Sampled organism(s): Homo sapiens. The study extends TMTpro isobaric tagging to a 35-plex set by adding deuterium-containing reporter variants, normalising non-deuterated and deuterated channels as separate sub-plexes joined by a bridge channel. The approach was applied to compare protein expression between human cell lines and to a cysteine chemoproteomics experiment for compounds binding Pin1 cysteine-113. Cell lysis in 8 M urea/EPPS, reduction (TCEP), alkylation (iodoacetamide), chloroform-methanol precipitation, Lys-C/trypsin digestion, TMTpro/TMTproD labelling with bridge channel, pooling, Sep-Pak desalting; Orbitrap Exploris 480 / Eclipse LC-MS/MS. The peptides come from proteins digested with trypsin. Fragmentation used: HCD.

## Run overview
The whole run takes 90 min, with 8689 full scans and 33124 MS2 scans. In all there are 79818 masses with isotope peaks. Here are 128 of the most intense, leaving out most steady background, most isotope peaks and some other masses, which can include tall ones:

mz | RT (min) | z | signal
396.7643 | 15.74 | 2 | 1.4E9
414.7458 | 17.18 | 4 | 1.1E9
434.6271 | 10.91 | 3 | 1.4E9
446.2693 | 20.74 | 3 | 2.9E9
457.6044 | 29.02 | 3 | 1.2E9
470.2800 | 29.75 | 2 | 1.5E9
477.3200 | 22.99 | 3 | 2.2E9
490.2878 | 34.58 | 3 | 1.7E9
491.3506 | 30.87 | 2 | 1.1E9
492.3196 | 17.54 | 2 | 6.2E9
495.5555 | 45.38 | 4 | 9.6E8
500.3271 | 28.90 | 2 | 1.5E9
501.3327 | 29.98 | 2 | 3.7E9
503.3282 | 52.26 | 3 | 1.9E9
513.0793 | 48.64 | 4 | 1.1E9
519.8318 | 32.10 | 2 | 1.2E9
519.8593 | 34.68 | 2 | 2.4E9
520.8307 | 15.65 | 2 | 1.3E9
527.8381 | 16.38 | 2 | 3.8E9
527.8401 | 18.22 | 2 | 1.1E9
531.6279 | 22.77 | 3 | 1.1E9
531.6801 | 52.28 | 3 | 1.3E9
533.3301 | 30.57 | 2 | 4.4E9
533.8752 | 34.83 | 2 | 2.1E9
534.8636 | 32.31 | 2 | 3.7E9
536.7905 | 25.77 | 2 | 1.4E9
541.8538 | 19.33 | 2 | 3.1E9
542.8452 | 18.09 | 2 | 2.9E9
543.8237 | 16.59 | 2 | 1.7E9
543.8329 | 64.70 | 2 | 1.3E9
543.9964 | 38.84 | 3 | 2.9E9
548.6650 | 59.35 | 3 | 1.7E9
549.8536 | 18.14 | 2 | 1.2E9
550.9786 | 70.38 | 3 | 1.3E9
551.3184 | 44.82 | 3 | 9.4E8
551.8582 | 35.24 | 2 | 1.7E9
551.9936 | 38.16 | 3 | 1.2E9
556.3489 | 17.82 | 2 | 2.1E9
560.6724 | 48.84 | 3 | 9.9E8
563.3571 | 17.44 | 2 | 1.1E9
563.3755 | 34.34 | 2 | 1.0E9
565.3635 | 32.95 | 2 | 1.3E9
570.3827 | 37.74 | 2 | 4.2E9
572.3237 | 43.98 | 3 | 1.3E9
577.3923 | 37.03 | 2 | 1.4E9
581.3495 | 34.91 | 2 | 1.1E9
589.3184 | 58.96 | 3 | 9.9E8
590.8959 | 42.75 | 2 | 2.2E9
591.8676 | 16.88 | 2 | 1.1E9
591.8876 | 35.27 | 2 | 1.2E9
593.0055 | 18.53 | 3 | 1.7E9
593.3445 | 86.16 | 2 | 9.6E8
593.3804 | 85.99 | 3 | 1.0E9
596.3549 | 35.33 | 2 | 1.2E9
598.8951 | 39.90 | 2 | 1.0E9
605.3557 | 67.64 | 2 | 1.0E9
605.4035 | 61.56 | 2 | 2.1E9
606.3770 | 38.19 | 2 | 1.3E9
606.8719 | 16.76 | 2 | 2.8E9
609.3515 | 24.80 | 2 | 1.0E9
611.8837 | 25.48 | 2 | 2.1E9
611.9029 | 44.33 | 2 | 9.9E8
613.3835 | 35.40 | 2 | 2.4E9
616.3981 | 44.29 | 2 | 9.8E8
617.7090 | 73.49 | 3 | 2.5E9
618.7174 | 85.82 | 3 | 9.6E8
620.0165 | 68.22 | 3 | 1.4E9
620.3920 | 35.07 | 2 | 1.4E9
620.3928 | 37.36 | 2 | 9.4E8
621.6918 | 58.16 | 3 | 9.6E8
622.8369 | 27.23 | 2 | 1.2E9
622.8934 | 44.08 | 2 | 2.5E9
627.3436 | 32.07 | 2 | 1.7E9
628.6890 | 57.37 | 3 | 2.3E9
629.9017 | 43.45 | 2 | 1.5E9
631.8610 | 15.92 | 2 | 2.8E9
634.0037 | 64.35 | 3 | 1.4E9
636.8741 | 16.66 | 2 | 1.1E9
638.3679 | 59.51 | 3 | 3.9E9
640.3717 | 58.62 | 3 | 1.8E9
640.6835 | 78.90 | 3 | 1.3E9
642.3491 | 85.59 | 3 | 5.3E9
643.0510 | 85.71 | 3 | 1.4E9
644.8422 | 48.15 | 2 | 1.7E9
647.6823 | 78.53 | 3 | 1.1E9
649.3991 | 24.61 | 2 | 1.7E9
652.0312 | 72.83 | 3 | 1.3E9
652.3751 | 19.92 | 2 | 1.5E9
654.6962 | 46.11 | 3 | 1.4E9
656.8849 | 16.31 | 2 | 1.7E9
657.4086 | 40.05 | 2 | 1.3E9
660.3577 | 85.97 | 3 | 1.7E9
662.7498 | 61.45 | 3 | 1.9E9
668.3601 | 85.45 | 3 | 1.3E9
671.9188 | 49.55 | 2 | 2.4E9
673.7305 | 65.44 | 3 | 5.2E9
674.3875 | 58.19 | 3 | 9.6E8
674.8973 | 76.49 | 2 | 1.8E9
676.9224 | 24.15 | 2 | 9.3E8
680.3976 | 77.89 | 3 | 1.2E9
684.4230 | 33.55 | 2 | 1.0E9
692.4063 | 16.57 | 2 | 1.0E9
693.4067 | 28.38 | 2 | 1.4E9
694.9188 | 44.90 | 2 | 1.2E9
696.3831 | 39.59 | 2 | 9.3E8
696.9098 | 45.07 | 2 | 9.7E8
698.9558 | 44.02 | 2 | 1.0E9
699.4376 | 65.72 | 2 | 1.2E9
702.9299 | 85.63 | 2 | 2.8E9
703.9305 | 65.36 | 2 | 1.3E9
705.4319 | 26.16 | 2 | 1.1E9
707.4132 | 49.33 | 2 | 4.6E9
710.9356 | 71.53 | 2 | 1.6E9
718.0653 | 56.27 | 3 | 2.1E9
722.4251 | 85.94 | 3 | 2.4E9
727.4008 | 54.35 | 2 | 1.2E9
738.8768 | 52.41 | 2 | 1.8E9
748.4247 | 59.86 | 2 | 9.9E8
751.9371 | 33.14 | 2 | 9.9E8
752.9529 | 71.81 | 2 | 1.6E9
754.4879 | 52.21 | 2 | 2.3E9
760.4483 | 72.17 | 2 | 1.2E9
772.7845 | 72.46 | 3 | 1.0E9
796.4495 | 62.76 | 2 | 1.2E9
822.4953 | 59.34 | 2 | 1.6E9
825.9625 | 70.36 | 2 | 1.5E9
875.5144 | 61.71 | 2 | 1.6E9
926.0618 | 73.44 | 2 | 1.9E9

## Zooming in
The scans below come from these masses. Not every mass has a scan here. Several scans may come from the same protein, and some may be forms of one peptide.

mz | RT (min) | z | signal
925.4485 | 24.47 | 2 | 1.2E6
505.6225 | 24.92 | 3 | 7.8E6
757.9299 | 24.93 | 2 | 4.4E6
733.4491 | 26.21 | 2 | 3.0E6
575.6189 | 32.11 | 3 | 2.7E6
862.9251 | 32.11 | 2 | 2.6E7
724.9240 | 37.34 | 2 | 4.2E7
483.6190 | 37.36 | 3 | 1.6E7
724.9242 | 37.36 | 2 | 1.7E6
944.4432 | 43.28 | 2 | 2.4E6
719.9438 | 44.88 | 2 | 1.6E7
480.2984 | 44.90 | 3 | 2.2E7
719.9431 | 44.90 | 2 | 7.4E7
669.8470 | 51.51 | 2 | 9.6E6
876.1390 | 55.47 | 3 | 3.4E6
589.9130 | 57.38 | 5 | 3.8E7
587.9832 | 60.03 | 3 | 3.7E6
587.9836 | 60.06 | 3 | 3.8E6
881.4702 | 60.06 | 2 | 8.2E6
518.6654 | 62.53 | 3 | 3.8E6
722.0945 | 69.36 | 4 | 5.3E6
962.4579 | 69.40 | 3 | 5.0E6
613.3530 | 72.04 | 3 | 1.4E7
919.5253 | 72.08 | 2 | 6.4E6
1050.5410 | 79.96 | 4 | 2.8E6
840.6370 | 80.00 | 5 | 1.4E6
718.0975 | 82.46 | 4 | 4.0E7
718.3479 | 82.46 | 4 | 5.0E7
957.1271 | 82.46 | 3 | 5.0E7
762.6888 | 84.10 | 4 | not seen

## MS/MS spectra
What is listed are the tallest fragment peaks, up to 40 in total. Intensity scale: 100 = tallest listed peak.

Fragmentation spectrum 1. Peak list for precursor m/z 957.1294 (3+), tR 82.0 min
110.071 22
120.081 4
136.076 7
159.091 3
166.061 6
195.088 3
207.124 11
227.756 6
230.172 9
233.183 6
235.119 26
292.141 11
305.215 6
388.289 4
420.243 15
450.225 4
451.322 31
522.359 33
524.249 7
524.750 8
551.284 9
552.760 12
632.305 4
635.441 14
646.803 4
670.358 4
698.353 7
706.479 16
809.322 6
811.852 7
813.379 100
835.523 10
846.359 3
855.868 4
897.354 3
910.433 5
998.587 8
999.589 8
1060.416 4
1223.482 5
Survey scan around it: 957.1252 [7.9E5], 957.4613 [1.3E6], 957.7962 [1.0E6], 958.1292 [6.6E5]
Peptide call: (+304.21)-DMFDPHGWSEDSYYEALAK(+304.21) (very high, 99%)
Interpreted peaks: 451.322 = y1 | 522.359 = y2 | 635.441 = y3 | 706.479 = y4 | 835.523 = y5 | 998.587 = y6 | 420.243 = b1 | 551.284 = b2 | 698.353 = b3 | 813.379 = b4 | 910.433 = b5 | 524.249 = b6(2+) | 552.760 = b7(2+) | 670.358 = a3 | 195.088 = int. HG | 207.124 = int. PH-CO | 235.119 = int. PH | 292.141 = int. PHG | 110.071 = Imm-H | 120.081 = Imm-F | 136.076 = Imm-Y | 159.091 = Imm-W | 305.215 = cleaved tag | 524.750 = b6(2+) 13C | 999.589 = y6 13C

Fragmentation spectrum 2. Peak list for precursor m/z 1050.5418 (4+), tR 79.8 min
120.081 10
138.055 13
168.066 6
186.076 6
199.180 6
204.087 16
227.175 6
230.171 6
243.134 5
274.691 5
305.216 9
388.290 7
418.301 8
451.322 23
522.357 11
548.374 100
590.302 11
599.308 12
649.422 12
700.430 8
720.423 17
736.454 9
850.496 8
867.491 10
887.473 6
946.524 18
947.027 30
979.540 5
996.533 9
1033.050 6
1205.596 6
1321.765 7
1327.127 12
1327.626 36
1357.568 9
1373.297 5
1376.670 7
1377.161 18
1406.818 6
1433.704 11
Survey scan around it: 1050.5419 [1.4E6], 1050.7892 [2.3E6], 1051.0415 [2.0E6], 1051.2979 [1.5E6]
Peptide call: (+304.21)-LSSQFENSVYK(+304.21)GDDDDEDVIILEENSTPK(+304.21) (high, 90%)
Interpreted peaks: 451.322 = y1 | 548.374 = y2 | 274.691 = y2(2+) | 649.422 = y3 | 736.454 = y4 | 850.496 = y5 | 979.540 = y6 | 418.301 = b1 | 720.423 = b4 | 867.491 = b5 | 996.533 = b6 | 946.524 = b11(2+) | 1327.127 = b18(2+) | 1376.670 = b19(2+) | 887.473 = y13-NH3(2+) | 199.180 = int. II-CO | 227.175 = int. II | 243.134 = int. LE | 120.081 = Imm-F | 305.216 = cleaved tag | 947.027 = b11(2+) 13C | 1327.626 = b18(2+) 13C | 1377.161 = b19(2+) 13C

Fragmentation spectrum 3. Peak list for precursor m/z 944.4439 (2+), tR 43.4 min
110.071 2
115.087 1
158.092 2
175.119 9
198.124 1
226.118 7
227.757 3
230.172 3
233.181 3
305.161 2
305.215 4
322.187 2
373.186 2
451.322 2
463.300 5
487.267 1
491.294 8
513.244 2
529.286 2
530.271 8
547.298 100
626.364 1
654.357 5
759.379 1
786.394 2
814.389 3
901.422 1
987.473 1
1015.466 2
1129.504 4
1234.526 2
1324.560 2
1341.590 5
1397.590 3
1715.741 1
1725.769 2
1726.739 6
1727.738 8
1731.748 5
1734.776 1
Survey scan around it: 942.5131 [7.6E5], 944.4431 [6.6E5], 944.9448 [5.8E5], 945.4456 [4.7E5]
Peptide call: (+304.21)-WYC(+57.02)SNNPDPQFR (very high, 99%)
Interpreted peaks: 175.119 = y1 | 322.187 = y2 | 547.298 = y4 | 759.379 = y6 | 987.473 = y8 | 1234.526 = y10 | 1397.590 = y11 | 491.294 = b1 | 654.357 = b2 | 814.389 = b3 | 901.422 = b4 | 1015.466 = b5 | 1129.504 = b6 | 1341.590 = b8 | 158.092 = y1-NH3 | 305.161 = y2-NH3 | 529.286 = y4-H2O | 530.271 = y4-NH3 | 1324.560 = b8-NH3 | 463.300 = a1 | 626.364 = a2 | 786.394 = a3 | 198.124 = int. PQ-CO | 226.118 = int. PQ | 373.186 = int. PQF | 305.215 = cleaved tag

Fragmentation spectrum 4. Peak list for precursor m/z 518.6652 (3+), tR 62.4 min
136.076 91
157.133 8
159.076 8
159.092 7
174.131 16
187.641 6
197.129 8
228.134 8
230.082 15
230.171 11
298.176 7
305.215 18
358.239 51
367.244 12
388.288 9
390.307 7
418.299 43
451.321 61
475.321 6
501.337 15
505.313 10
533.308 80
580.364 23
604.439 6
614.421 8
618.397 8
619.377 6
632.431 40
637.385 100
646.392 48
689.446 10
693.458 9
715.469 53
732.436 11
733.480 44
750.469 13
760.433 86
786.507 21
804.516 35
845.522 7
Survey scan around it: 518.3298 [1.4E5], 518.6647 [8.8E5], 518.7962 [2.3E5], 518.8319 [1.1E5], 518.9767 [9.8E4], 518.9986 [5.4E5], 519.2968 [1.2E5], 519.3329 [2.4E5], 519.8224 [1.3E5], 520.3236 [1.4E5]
Peptide call: (+304.21)-LTITALGEK(+304.21) (very high, 99%)
Interpreted peaks: 451.321 = y1 | 580.364 = y2 | 637.385 = y3 | 750.469 = y4 | 418.299 = b1 | 632.431 = b3 | 733.480 = b4 | 804.516 = b5 | 619.377 = y3-H2O | 501.337 = b2-H2O | 614.421 = b3-H2O | 715.469 = b4-H2O | 786.507 = b5-H2O | 390.307 = a1 | 604.439 = a3 | 305.215 = cleaved tag

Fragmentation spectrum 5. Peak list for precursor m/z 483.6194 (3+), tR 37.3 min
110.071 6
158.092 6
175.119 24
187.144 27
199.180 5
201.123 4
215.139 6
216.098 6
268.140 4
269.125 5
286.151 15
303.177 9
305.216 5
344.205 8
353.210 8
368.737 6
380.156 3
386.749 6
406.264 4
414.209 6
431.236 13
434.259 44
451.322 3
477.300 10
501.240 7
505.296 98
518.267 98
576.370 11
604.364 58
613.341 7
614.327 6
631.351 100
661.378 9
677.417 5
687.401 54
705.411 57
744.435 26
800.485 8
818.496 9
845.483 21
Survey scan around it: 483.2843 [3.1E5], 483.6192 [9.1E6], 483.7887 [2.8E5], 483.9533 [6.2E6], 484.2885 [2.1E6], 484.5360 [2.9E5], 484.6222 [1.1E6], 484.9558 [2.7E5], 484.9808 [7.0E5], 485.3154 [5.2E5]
Peptide call: (+304.21)-EAVTILSQQR (very high, 99%)
Interpreted peaks: 175.119 = y1 | 303.177 = y2 | 431.236 = y3 | 518.267 = y4 | 631.351 = y5 | 744.435 = y6 | 845.483 = y7 | 434.259 = b1 | 505.296 = b2 | 604.364 = b3 | 705.411 = b4 | 818.496 = b5 | 158.092 = y1-NH3 | 286.151 = y2-NH3 | 414.209 = y3-NH3 | 501.240 = y4-NH3 | 613.341 = y5-H2O | 614.327 = y5-NH3 | 687.401 = b4-H2O | 800.485 = b5-H2O | 406.264 = a1 | 477.300 = a2 | 576.370 = a3 | 677.417 = a4 | 187.144 = int. TI-CO | 201.123 = int. VT | 215.139 = int. TI | 216.098 = int. SQ | 305.216 = cleaved tag

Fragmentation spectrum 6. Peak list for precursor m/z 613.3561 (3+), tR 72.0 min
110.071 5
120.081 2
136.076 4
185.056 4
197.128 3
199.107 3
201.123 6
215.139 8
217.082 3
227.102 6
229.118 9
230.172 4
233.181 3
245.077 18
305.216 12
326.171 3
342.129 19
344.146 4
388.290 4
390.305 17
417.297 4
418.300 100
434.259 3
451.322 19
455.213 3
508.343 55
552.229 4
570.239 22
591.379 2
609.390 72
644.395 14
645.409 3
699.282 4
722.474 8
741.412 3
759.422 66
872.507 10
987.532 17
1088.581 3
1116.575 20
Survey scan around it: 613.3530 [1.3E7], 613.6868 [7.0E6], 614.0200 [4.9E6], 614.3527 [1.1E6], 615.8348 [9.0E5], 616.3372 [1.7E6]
Peptide call: (+304.21)-IPEDLDEITGK(+304.21) (high, 90%)
Interpreted peaks: 451.322 = y1 | 508.343 = y2 | 609.390 = y3 | 722.474 = y4 | 418.300 = b1 | 644.395 = b3 | 759.422 = b4 | 872.507 = b5 | 987.532 = b6 | 1116.575 = b7 | 591.379 = y3-H2O | 741.412 = b4-H2O | 390.305 = a1 | 1088.581 = a7 | 197.128 = int. IT-H2O | 199.107 = int. PE-CO | 201.123 = int. DL-CO | 215.139 = int. IT | 217.082 = int. ED-CO | 227.102 = int. PE | 229.118 = int. DL | 245.077 = int. ED | 342.129 = int. PED | 344.146 = int. DLD | 455.213 = int. PEDL | 570.239 = int. PEDLD | 699.282 = int. PEDLDE | 305.216 = cleaved tag

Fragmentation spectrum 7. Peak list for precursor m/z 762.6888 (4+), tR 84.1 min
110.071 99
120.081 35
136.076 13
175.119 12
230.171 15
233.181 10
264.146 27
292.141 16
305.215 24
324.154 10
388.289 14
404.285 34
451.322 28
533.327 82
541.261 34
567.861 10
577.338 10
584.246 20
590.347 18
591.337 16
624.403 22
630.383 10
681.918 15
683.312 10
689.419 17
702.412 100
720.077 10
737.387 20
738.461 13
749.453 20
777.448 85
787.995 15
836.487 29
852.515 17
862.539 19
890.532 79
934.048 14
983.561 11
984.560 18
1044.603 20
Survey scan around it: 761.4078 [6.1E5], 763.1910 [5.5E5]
Peptide call: (+304.21)-VEPFLPGHYEVLDLK(+304.21)PN(-17.03)GK(+304.21) (moderate, 70%) or anything else (very low, 30%)
Interpreted peaks: 451.322 = y1 | 702.412 = y4 | 567.861 = y5(2+) | 624.403 = y6(2+) | 681.918 = y7(2+) | 738.461 = y8(2+) | 787.995 = y9(2+) | 852.515 = y10(2+) | 934.048 = y11(2+) | 720.077 = y14(3+) | 404.285 = b1 | 533.327 = b2 | 630.383 = b3 | 777.448 = b4 | 890.532 = b5 | 1044.603 = b7 | 591.337 = b8(2+) | 737.387 = b10(2+) | 749.453 = a4 | 862.539 = a5 | 292.141 = int. PGH | 584.246 = int. PGHYE | 683.312 = int. PGHYEV | 110.071 = Imm-H | 120.081 = Imm-F | 136.076 = Imm-Y | 305.215 = cleaved tag

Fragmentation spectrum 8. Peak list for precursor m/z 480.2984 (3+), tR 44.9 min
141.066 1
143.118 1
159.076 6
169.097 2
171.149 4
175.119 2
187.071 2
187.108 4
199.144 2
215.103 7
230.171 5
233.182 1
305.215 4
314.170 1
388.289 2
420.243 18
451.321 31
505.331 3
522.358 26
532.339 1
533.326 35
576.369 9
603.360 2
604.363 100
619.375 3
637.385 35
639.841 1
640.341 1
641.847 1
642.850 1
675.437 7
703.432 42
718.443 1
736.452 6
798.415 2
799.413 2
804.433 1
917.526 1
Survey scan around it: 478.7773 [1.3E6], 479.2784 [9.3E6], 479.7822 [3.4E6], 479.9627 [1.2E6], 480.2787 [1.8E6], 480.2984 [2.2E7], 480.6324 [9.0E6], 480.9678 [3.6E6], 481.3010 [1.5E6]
Peptide call: (+304.21)-DLAVVDAK(+304.21) (very high, 99%)
Interpreted peaks: 451.321 = y1 | 522.358 = y2 | 637.385 = y3 | 736.452 = y4 | 420.243 = b1 | 533.326 = b2 | 604.363 = b3 | 703.432 = b4 | 917.526 = b6 | 619.375 = y3-H2O | 718.443 = y4-H2O | 505.331 = a2 | 576.369 = a3 | 675.437 = a4 | 159.076 = int. DA-CO | 171.149 = int. VV-CO | 187.071 = int. DA | 187.108 = int. VD-CO | 199.144 = int. VV | 215.103 = int. VD | 314.170 = int. VVD | 305.215 = cleaved tag

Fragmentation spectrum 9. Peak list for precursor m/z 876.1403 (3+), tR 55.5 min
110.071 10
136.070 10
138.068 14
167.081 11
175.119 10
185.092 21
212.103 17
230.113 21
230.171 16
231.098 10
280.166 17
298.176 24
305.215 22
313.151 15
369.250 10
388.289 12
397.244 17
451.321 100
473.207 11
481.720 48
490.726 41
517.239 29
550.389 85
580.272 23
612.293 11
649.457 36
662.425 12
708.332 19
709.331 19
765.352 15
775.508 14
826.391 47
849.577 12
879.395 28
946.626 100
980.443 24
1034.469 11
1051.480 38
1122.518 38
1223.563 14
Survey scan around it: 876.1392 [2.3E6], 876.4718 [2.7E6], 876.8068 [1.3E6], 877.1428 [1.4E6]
Peptide call: (+304.21)-C(+57.02)DQGNTAATQTEVPSLVVK(+304.21) (very high, 99%)
Interpreted peaks: 451.321 = y1 | 550.389 = y2 | 649.457 = y3 | 849.577 = y5 | 946.626 = y6 | 580.272 = b2 | 708.332 = b3 | 765.352 = b4 | 879.395 = b5 | 980.443 = b6 | 1051.480 = b7 | 1122.518 = b8 | 1223.563 = b9 | 167.081 = int. PS-H2O | 185.092 = int. PS | 212.103 = int. TQ-H2O | 230.113 = int. TQ | 231.098 = int. TE | 280.166 = int. PSL-H2O | 298.176 = int. PSL | 397.244 = int. VPSL | 305.215 = cleaved tag

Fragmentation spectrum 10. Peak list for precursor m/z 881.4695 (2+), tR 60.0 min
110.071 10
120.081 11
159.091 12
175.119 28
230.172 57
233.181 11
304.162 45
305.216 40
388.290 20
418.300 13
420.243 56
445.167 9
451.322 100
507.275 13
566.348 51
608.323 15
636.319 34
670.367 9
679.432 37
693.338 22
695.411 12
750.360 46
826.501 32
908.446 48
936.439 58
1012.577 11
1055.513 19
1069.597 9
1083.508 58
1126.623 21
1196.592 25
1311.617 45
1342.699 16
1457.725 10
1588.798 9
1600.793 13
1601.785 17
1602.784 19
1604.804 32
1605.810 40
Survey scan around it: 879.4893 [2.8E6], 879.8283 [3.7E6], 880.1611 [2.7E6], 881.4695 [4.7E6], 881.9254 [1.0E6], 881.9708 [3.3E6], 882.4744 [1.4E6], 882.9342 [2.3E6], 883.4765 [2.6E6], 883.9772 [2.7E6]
Peptide call: (+304.21)-DSEGGWFIDK(+304.21) (very high, 99%)
Interpreted peaks: 451.322 = y1 | 566.348 = y2 | 679.432 = y3 | 826.501 = y4 | 1012.577 = y5 | 1069.597 = y6 | 1126.623 = y7 | 1342.699 = y9 | 420.243 = b1 | 507.275 = b2 | 636.319 = b3 | 693.338 = b4 | 750.360 = b5 | 936.439 = b6 | 1083.508 = b7 | 1196.592 = b8 | 1311.617 = b9 | 608.323 = a3 | 908.446 = a6 | 1055.513 = a7 | 120.081 = Imm-F | 159.091 = Imm-W | 305.216 = cleaved tag

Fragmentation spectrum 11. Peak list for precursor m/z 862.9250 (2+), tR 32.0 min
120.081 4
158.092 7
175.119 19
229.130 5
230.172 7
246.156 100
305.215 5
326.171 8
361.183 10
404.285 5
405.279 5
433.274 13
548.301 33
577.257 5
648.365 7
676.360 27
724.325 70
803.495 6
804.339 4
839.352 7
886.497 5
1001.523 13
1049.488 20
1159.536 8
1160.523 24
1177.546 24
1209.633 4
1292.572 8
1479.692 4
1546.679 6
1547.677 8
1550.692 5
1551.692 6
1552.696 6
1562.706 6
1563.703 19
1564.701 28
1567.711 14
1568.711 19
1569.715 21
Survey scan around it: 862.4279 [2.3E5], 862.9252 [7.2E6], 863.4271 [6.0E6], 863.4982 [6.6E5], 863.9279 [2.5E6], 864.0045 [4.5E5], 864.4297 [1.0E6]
Peptide call: (+304.21)-QDQPIDFSEDAR (very high, 99%)
Interpreted peaks: 175.119 = y1 | 246.156 = y2 | 361.183 = y3 | 577.257 = y5 | 724.325 = y6 | 839.352 = y7 | 1049.488 = y9 | 1177.546 = y10 | 1292.572 = y11 | 433.274 = b1 | 548.301 = b2 | 676.360 = b3 | 886.497 = b5 | 1001.523 = b6 | 1479.692 = b10 | 158.092 = y1-NH3 | 229.130 = y2-NH3 | 1159.536 = y10-H2O | 1160.523 = y10-NH3 | 405.279 = a1 | 648.365 = a3 | 326.171 = int. PID | 120.081 = Imm-F | 305.215 = cleaved tag

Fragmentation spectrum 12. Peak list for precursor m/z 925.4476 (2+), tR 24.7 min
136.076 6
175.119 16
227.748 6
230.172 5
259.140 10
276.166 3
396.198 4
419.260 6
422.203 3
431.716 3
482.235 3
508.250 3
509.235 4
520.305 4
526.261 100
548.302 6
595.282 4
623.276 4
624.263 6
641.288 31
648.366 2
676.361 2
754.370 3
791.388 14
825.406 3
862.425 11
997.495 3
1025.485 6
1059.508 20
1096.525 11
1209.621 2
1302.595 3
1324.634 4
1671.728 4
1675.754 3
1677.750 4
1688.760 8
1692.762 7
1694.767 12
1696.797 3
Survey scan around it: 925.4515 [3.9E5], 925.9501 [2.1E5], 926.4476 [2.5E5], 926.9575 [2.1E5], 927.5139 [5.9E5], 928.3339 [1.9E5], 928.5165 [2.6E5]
Peptide call: (+304.21)-NEQDAYAIN(+0.98)SYTR (very high, 99%)
Interpreted peaks: 175.119 = y1 | 276.166 = y2 | 526.261 = y4 | 641.288 = y5 | 754.370 = y6 | 825.406 = y7 | 1059.508 = y9 | 1302.595 = y11 | 419.260 = b1 | 548.302 = b2 | 676.361 = b3 | 791.388 = b4 | 862.425 = b5 | 1025.485 = b6 | 1096.525 = b7 | 1209.621 = b8 | 1324.634 = b9 | 1675.754 = b12 | 259.140 = y2-NH3 | 422.203 = y3-NH3 | 508.250 = y4-H2O | 509.235 = y4-NH3 | 623.276 = y5-H2O | 624.263 = y5-NH3 | 520.305 = a2 | 648.366 = a3 | 997.495 = a6 | 136.076 = Imm-Y

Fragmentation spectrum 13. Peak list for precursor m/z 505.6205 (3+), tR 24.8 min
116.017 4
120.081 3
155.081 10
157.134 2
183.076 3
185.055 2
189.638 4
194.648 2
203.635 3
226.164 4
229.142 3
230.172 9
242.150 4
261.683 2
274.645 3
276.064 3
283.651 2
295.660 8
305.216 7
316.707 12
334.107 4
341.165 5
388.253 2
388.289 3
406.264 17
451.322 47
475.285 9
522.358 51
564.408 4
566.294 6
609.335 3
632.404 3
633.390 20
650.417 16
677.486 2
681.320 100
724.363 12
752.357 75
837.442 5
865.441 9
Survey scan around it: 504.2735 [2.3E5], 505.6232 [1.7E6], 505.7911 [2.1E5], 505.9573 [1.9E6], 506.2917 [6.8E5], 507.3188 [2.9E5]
Peptide call: (+304.21)-TC(+57.02)DALQAK(+304.21) (very high, 99%)
Interpreted peaks: 451.322 = y1 | 226.164 = y1(2+) | 522.358 = y2 | 261.683 = y2(2+) | 650.417 = y3 | 475.285 = y6(2+) | 406.264 = b1 | 566.294 = b2 | 681.320 = b3 | 752.357 = b4 | 865.441 = b5 | 632.404 = y3-H2O | 633.390 = y3-NH3 | 724.363 = a4 | 837.442 = a5 | 242.150 = int. LQ | 276.064 = int. C(+57.02)D | 305.216 = cleaved tag

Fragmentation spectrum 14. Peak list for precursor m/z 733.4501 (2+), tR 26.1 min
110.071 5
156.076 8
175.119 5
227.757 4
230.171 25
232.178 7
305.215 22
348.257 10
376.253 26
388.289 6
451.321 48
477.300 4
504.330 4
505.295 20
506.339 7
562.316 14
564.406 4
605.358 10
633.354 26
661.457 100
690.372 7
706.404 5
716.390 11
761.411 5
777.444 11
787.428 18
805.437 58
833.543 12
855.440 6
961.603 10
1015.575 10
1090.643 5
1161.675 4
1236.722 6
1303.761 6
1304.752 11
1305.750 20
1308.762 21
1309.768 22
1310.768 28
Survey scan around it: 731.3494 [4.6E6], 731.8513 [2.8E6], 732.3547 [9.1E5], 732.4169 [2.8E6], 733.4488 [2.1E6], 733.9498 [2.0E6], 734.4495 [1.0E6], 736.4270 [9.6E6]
Peptide call: (+304.21)-AEGATAPIK(+304.21) (very high, 99%)
Interpreted peaks: 451.321 = y1 | 564.406 = y2 | 661.457 = y3 | 833.543 = y5 | 961.603 = y7 | 1090.643 = y8 | 376.253 = b1 | 505.295 = b2 | 562.316 = b3 | 633.354 = b4 | 805.437 = b6 | 1015.575 = b8 | 716.390 = b5-H2O | 787.428 = b6-H2O | 348.257 = a1 | 477.300 = a2 | 605.358 = a4 | 777.444 = a6 | 305.215 = cleaved tag

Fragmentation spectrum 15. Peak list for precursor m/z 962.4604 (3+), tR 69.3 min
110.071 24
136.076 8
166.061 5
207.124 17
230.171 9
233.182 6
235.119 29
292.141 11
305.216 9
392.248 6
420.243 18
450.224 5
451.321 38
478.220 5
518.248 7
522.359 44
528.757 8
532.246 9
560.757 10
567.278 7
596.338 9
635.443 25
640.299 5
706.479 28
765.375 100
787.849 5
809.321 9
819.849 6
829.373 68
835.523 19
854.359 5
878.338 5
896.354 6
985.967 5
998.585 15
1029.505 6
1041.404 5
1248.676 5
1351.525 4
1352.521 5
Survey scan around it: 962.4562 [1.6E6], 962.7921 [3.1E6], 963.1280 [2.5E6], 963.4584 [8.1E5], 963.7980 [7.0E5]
Relative to scan 1, this peptide measures about 15.99 Da heavier. Recurring here: scan 1's b1, y1, y2, y3, y4, y5 and y6. Moved by the same mass, divided by the ion's charge: that scan's b2 to 567.278, b4 to 829.373, b6(2+) to 532.246, b7(2+) to 560.757.
Peptide call: (+304.21)-DM(+15.99)FDPHGWSEDSYYEALAK(+304.21) (very high, 99%)
Interpreted peaks: 451.321 = y1 | 522.359 = y2 | 635.443 = y3 | 706.479 = y4 | 835.523 = y5 | 998.585 = y6 | 1248.676 = y8 | 420.243 = b1 | 567.278 = b2 | 829.373 = b4 | 532.246 = b6(2+) | 560.757 = b7(2+) | 765.375 = b4-CH4SO | 392.248 = a1 | 207.124 = int. PH-CO | 235.119 = int. PH | 292.141 = int. PHG | 478.220 = int. PHGW | 110.071 = Imm-H | 136.076 = Imm-Y | 305.216 = cleaved tag

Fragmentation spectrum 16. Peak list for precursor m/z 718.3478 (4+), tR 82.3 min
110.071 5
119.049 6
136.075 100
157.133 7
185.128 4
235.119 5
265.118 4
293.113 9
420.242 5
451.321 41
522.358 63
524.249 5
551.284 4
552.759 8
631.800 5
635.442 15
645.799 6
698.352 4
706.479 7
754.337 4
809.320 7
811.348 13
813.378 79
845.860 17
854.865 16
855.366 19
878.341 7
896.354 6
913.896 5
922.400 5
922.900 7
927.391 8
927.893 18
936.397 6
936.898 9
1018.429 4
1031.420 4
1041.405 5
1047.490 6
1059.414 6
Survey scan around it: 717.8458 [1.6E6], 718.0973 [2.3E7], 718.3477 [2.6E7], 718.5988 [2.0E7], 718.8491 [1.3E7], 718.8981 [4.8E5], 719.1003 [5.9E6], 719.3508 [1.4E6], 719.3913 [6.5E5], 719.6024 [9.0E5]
Peptide call: (+304.21)-DMFDPHGWSEDSYYEALAK(+304.21) isolated at M+1 (very high, 99%)
Interpreted peaks: 451.321 = y1 | 522.358 = y2 | 635.442 = y3 | 706.479 = y4 | 420.242 = b1 | 551.284 = b2 | 698.352 = b3 | 813.378 = b4 | 1047.490 = b6 | 524.249 = b6(2+) | 552.759 = b7(2+) | 645.799 = b8(2+) | 811.348 = b11(2+) | 854.865 = b12(2+) | 936.397 = b13(2+) | 845.860 = b12-H2O(2+) | 927.391 = b13-H2O(2+) | 157.133 = int. AL-CO | 185.128 = int. AL | 235.119 = int. PH | 265.118 = int. YE-CO | 293.113 = int. YE | 110.071 = Imm-H | 136.075 = Imm-Y | 855.366 = b12(2+) 13C | 927.893 = b13-H2O(2+) 13C | 936.898 = b13(2+) 13C

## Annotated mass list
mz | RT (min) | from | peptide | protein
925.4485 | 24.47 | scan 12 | (+304.21)-NEQDAYAIN(+0.98)SYTR | ACAT1
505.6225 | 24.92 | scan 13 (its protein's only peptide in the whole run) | (+304.21)-TC(+57.02)DALQAK(+304.21) | NNT (rests on one peptide)
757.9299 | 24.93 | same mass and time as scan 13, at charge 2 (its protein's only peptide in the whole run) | (+304.21)-TC(+57.02)DALQAK(+304.21) | NNT (rests on one peptide)
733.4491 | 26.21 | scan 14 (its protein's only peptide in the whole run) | (+304.21)-AEGATAPIK(+304.21) | GALNT11 (rests on one peptide)
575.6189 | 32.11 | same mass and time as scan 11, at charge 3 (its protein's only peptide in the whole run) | (+304.21)-QDQPIDFSEDAR | MRPL38 (rests on one peptide)
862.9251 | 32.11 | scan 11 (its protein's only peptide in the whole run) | (+304.21)-QDQPIDFSEDAR | MRPL38 (rests on one peptide)
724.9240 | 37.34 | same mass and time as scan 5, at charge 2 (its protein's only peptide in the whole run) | (+304.21)-EAVTILSQQR | GOPC (rests on one peptide)
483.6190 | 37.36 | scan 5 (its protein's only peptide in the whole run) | (+304.21)-EAVTILSQQR | GOPC (rests on one peptide)
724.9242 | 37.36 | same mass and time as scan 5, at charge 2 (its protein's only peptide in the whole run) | (+304.21)-EAVTILSQQR | GOPC (rests on one peptide)
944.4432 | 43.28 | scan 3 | (+304.21)-WYC(+57.02)SNNPDPQFR | MORC3
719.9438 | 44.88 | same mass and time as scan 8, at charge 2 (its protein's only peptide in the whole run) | (+304.21)-DLAVVDAK(+304.21) | EXOC1 (rests on one peptide)
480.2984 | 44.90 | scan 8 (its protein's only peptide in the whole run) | (+304.21)-DLAVVDAK(+304.21) | EXOC1 (rests on one peptide)
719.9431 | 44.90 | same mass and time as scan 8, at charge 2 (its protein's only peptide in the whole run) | (+304.21)-DLAVVDAK(+304.21) | EXOC1 (rests on one peptide)
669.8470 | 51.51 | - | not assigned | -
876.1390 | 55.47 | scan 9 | (+304.21)-C(+57.02)DQGNTAATQTEVPSLVVK(+304.21) | MORC3
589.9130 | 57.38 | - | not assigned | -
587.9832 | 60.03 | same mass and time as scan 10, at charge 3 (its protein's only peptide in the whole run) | (+304.21)-DSEGGWFIDK(+304.21) | NVL (rests on one peptide)
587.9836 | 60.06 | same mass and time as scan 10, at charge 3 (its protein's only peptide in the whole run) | (+304.21)-DSEGGWFIDK(+304.21) | NVL (rests on one peptide)
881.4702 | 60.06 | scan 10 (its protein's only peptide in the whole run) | (+304.21)-DSEGGWFIDK(+304.21) | NVL (rests on one peptide)
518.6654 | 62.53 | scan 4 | (+304.21)-LTITALGEK(+304.21) | MORC3
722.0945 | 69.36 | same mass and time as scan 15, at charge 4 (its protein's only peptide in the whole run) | (+304.21)-DM(+15.99)FDPHGWSEDSYYEALAK(+304.21) | SAP30BP (rests on one peptide)
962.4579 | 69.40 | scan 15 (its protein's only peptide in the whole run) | (+304.21)-DM(+15.99)FDPHGWSEDSYYEALAK(+304.21) | SAP30BP (rests on one peptide)
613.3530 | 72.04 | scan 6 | (+304.21)-IPEDLDEITGK(+304.21) | MORC3
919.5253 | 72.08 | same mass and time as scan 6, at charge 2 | (+304.21)-IPEDLDEITGK(+304.21) | MORC3
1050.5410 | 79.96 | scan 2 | (+304.21)-LSSQFENSVYK(+304.21)GDDDDEDVIILEENSTPK(+304.21) | MORC3
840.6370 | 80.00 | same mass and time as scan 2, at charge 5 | (+304.21)-LSSQFENSVYK(+304.21)GDDDDEDVIILEENSTPK(+304.21) | MORC3
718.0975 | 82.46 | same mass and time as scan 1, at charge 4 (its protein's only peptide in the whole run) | (+304.21)-DMFDPHGWSEDSYYEALAK(+304.21) | SAP30BP (rests on one peptide)
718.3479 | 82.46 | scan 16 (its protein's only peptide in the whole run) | (+304.21)-DMFDPHGWSEDSYYEALAK(+304.21) isolated at M+1 | SAP30BP (rests on one peptide)
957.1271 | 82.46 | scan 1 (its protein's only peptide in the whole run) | (+304.21)-DMFDPHGWSEDSYYEALAK(+304.21) | SAP30BP (rests on one peptide)
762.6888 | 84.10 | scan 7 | (+304.21)-VEPFLPGHYEVLDLK(+304.21)PN(-17.03)GK(+304.21) (uncertain) | ASNS, if the peptide is right

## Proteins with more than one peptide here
- Scans 2, 3, 4, 6 and 9: 5 peptides of MORC family CW-type zinc finger protein 3 (MORC3, Q14149). These scans cover residues 221-231, 369-377, 433-444, 559-587 and 632-650 of its 939 residues.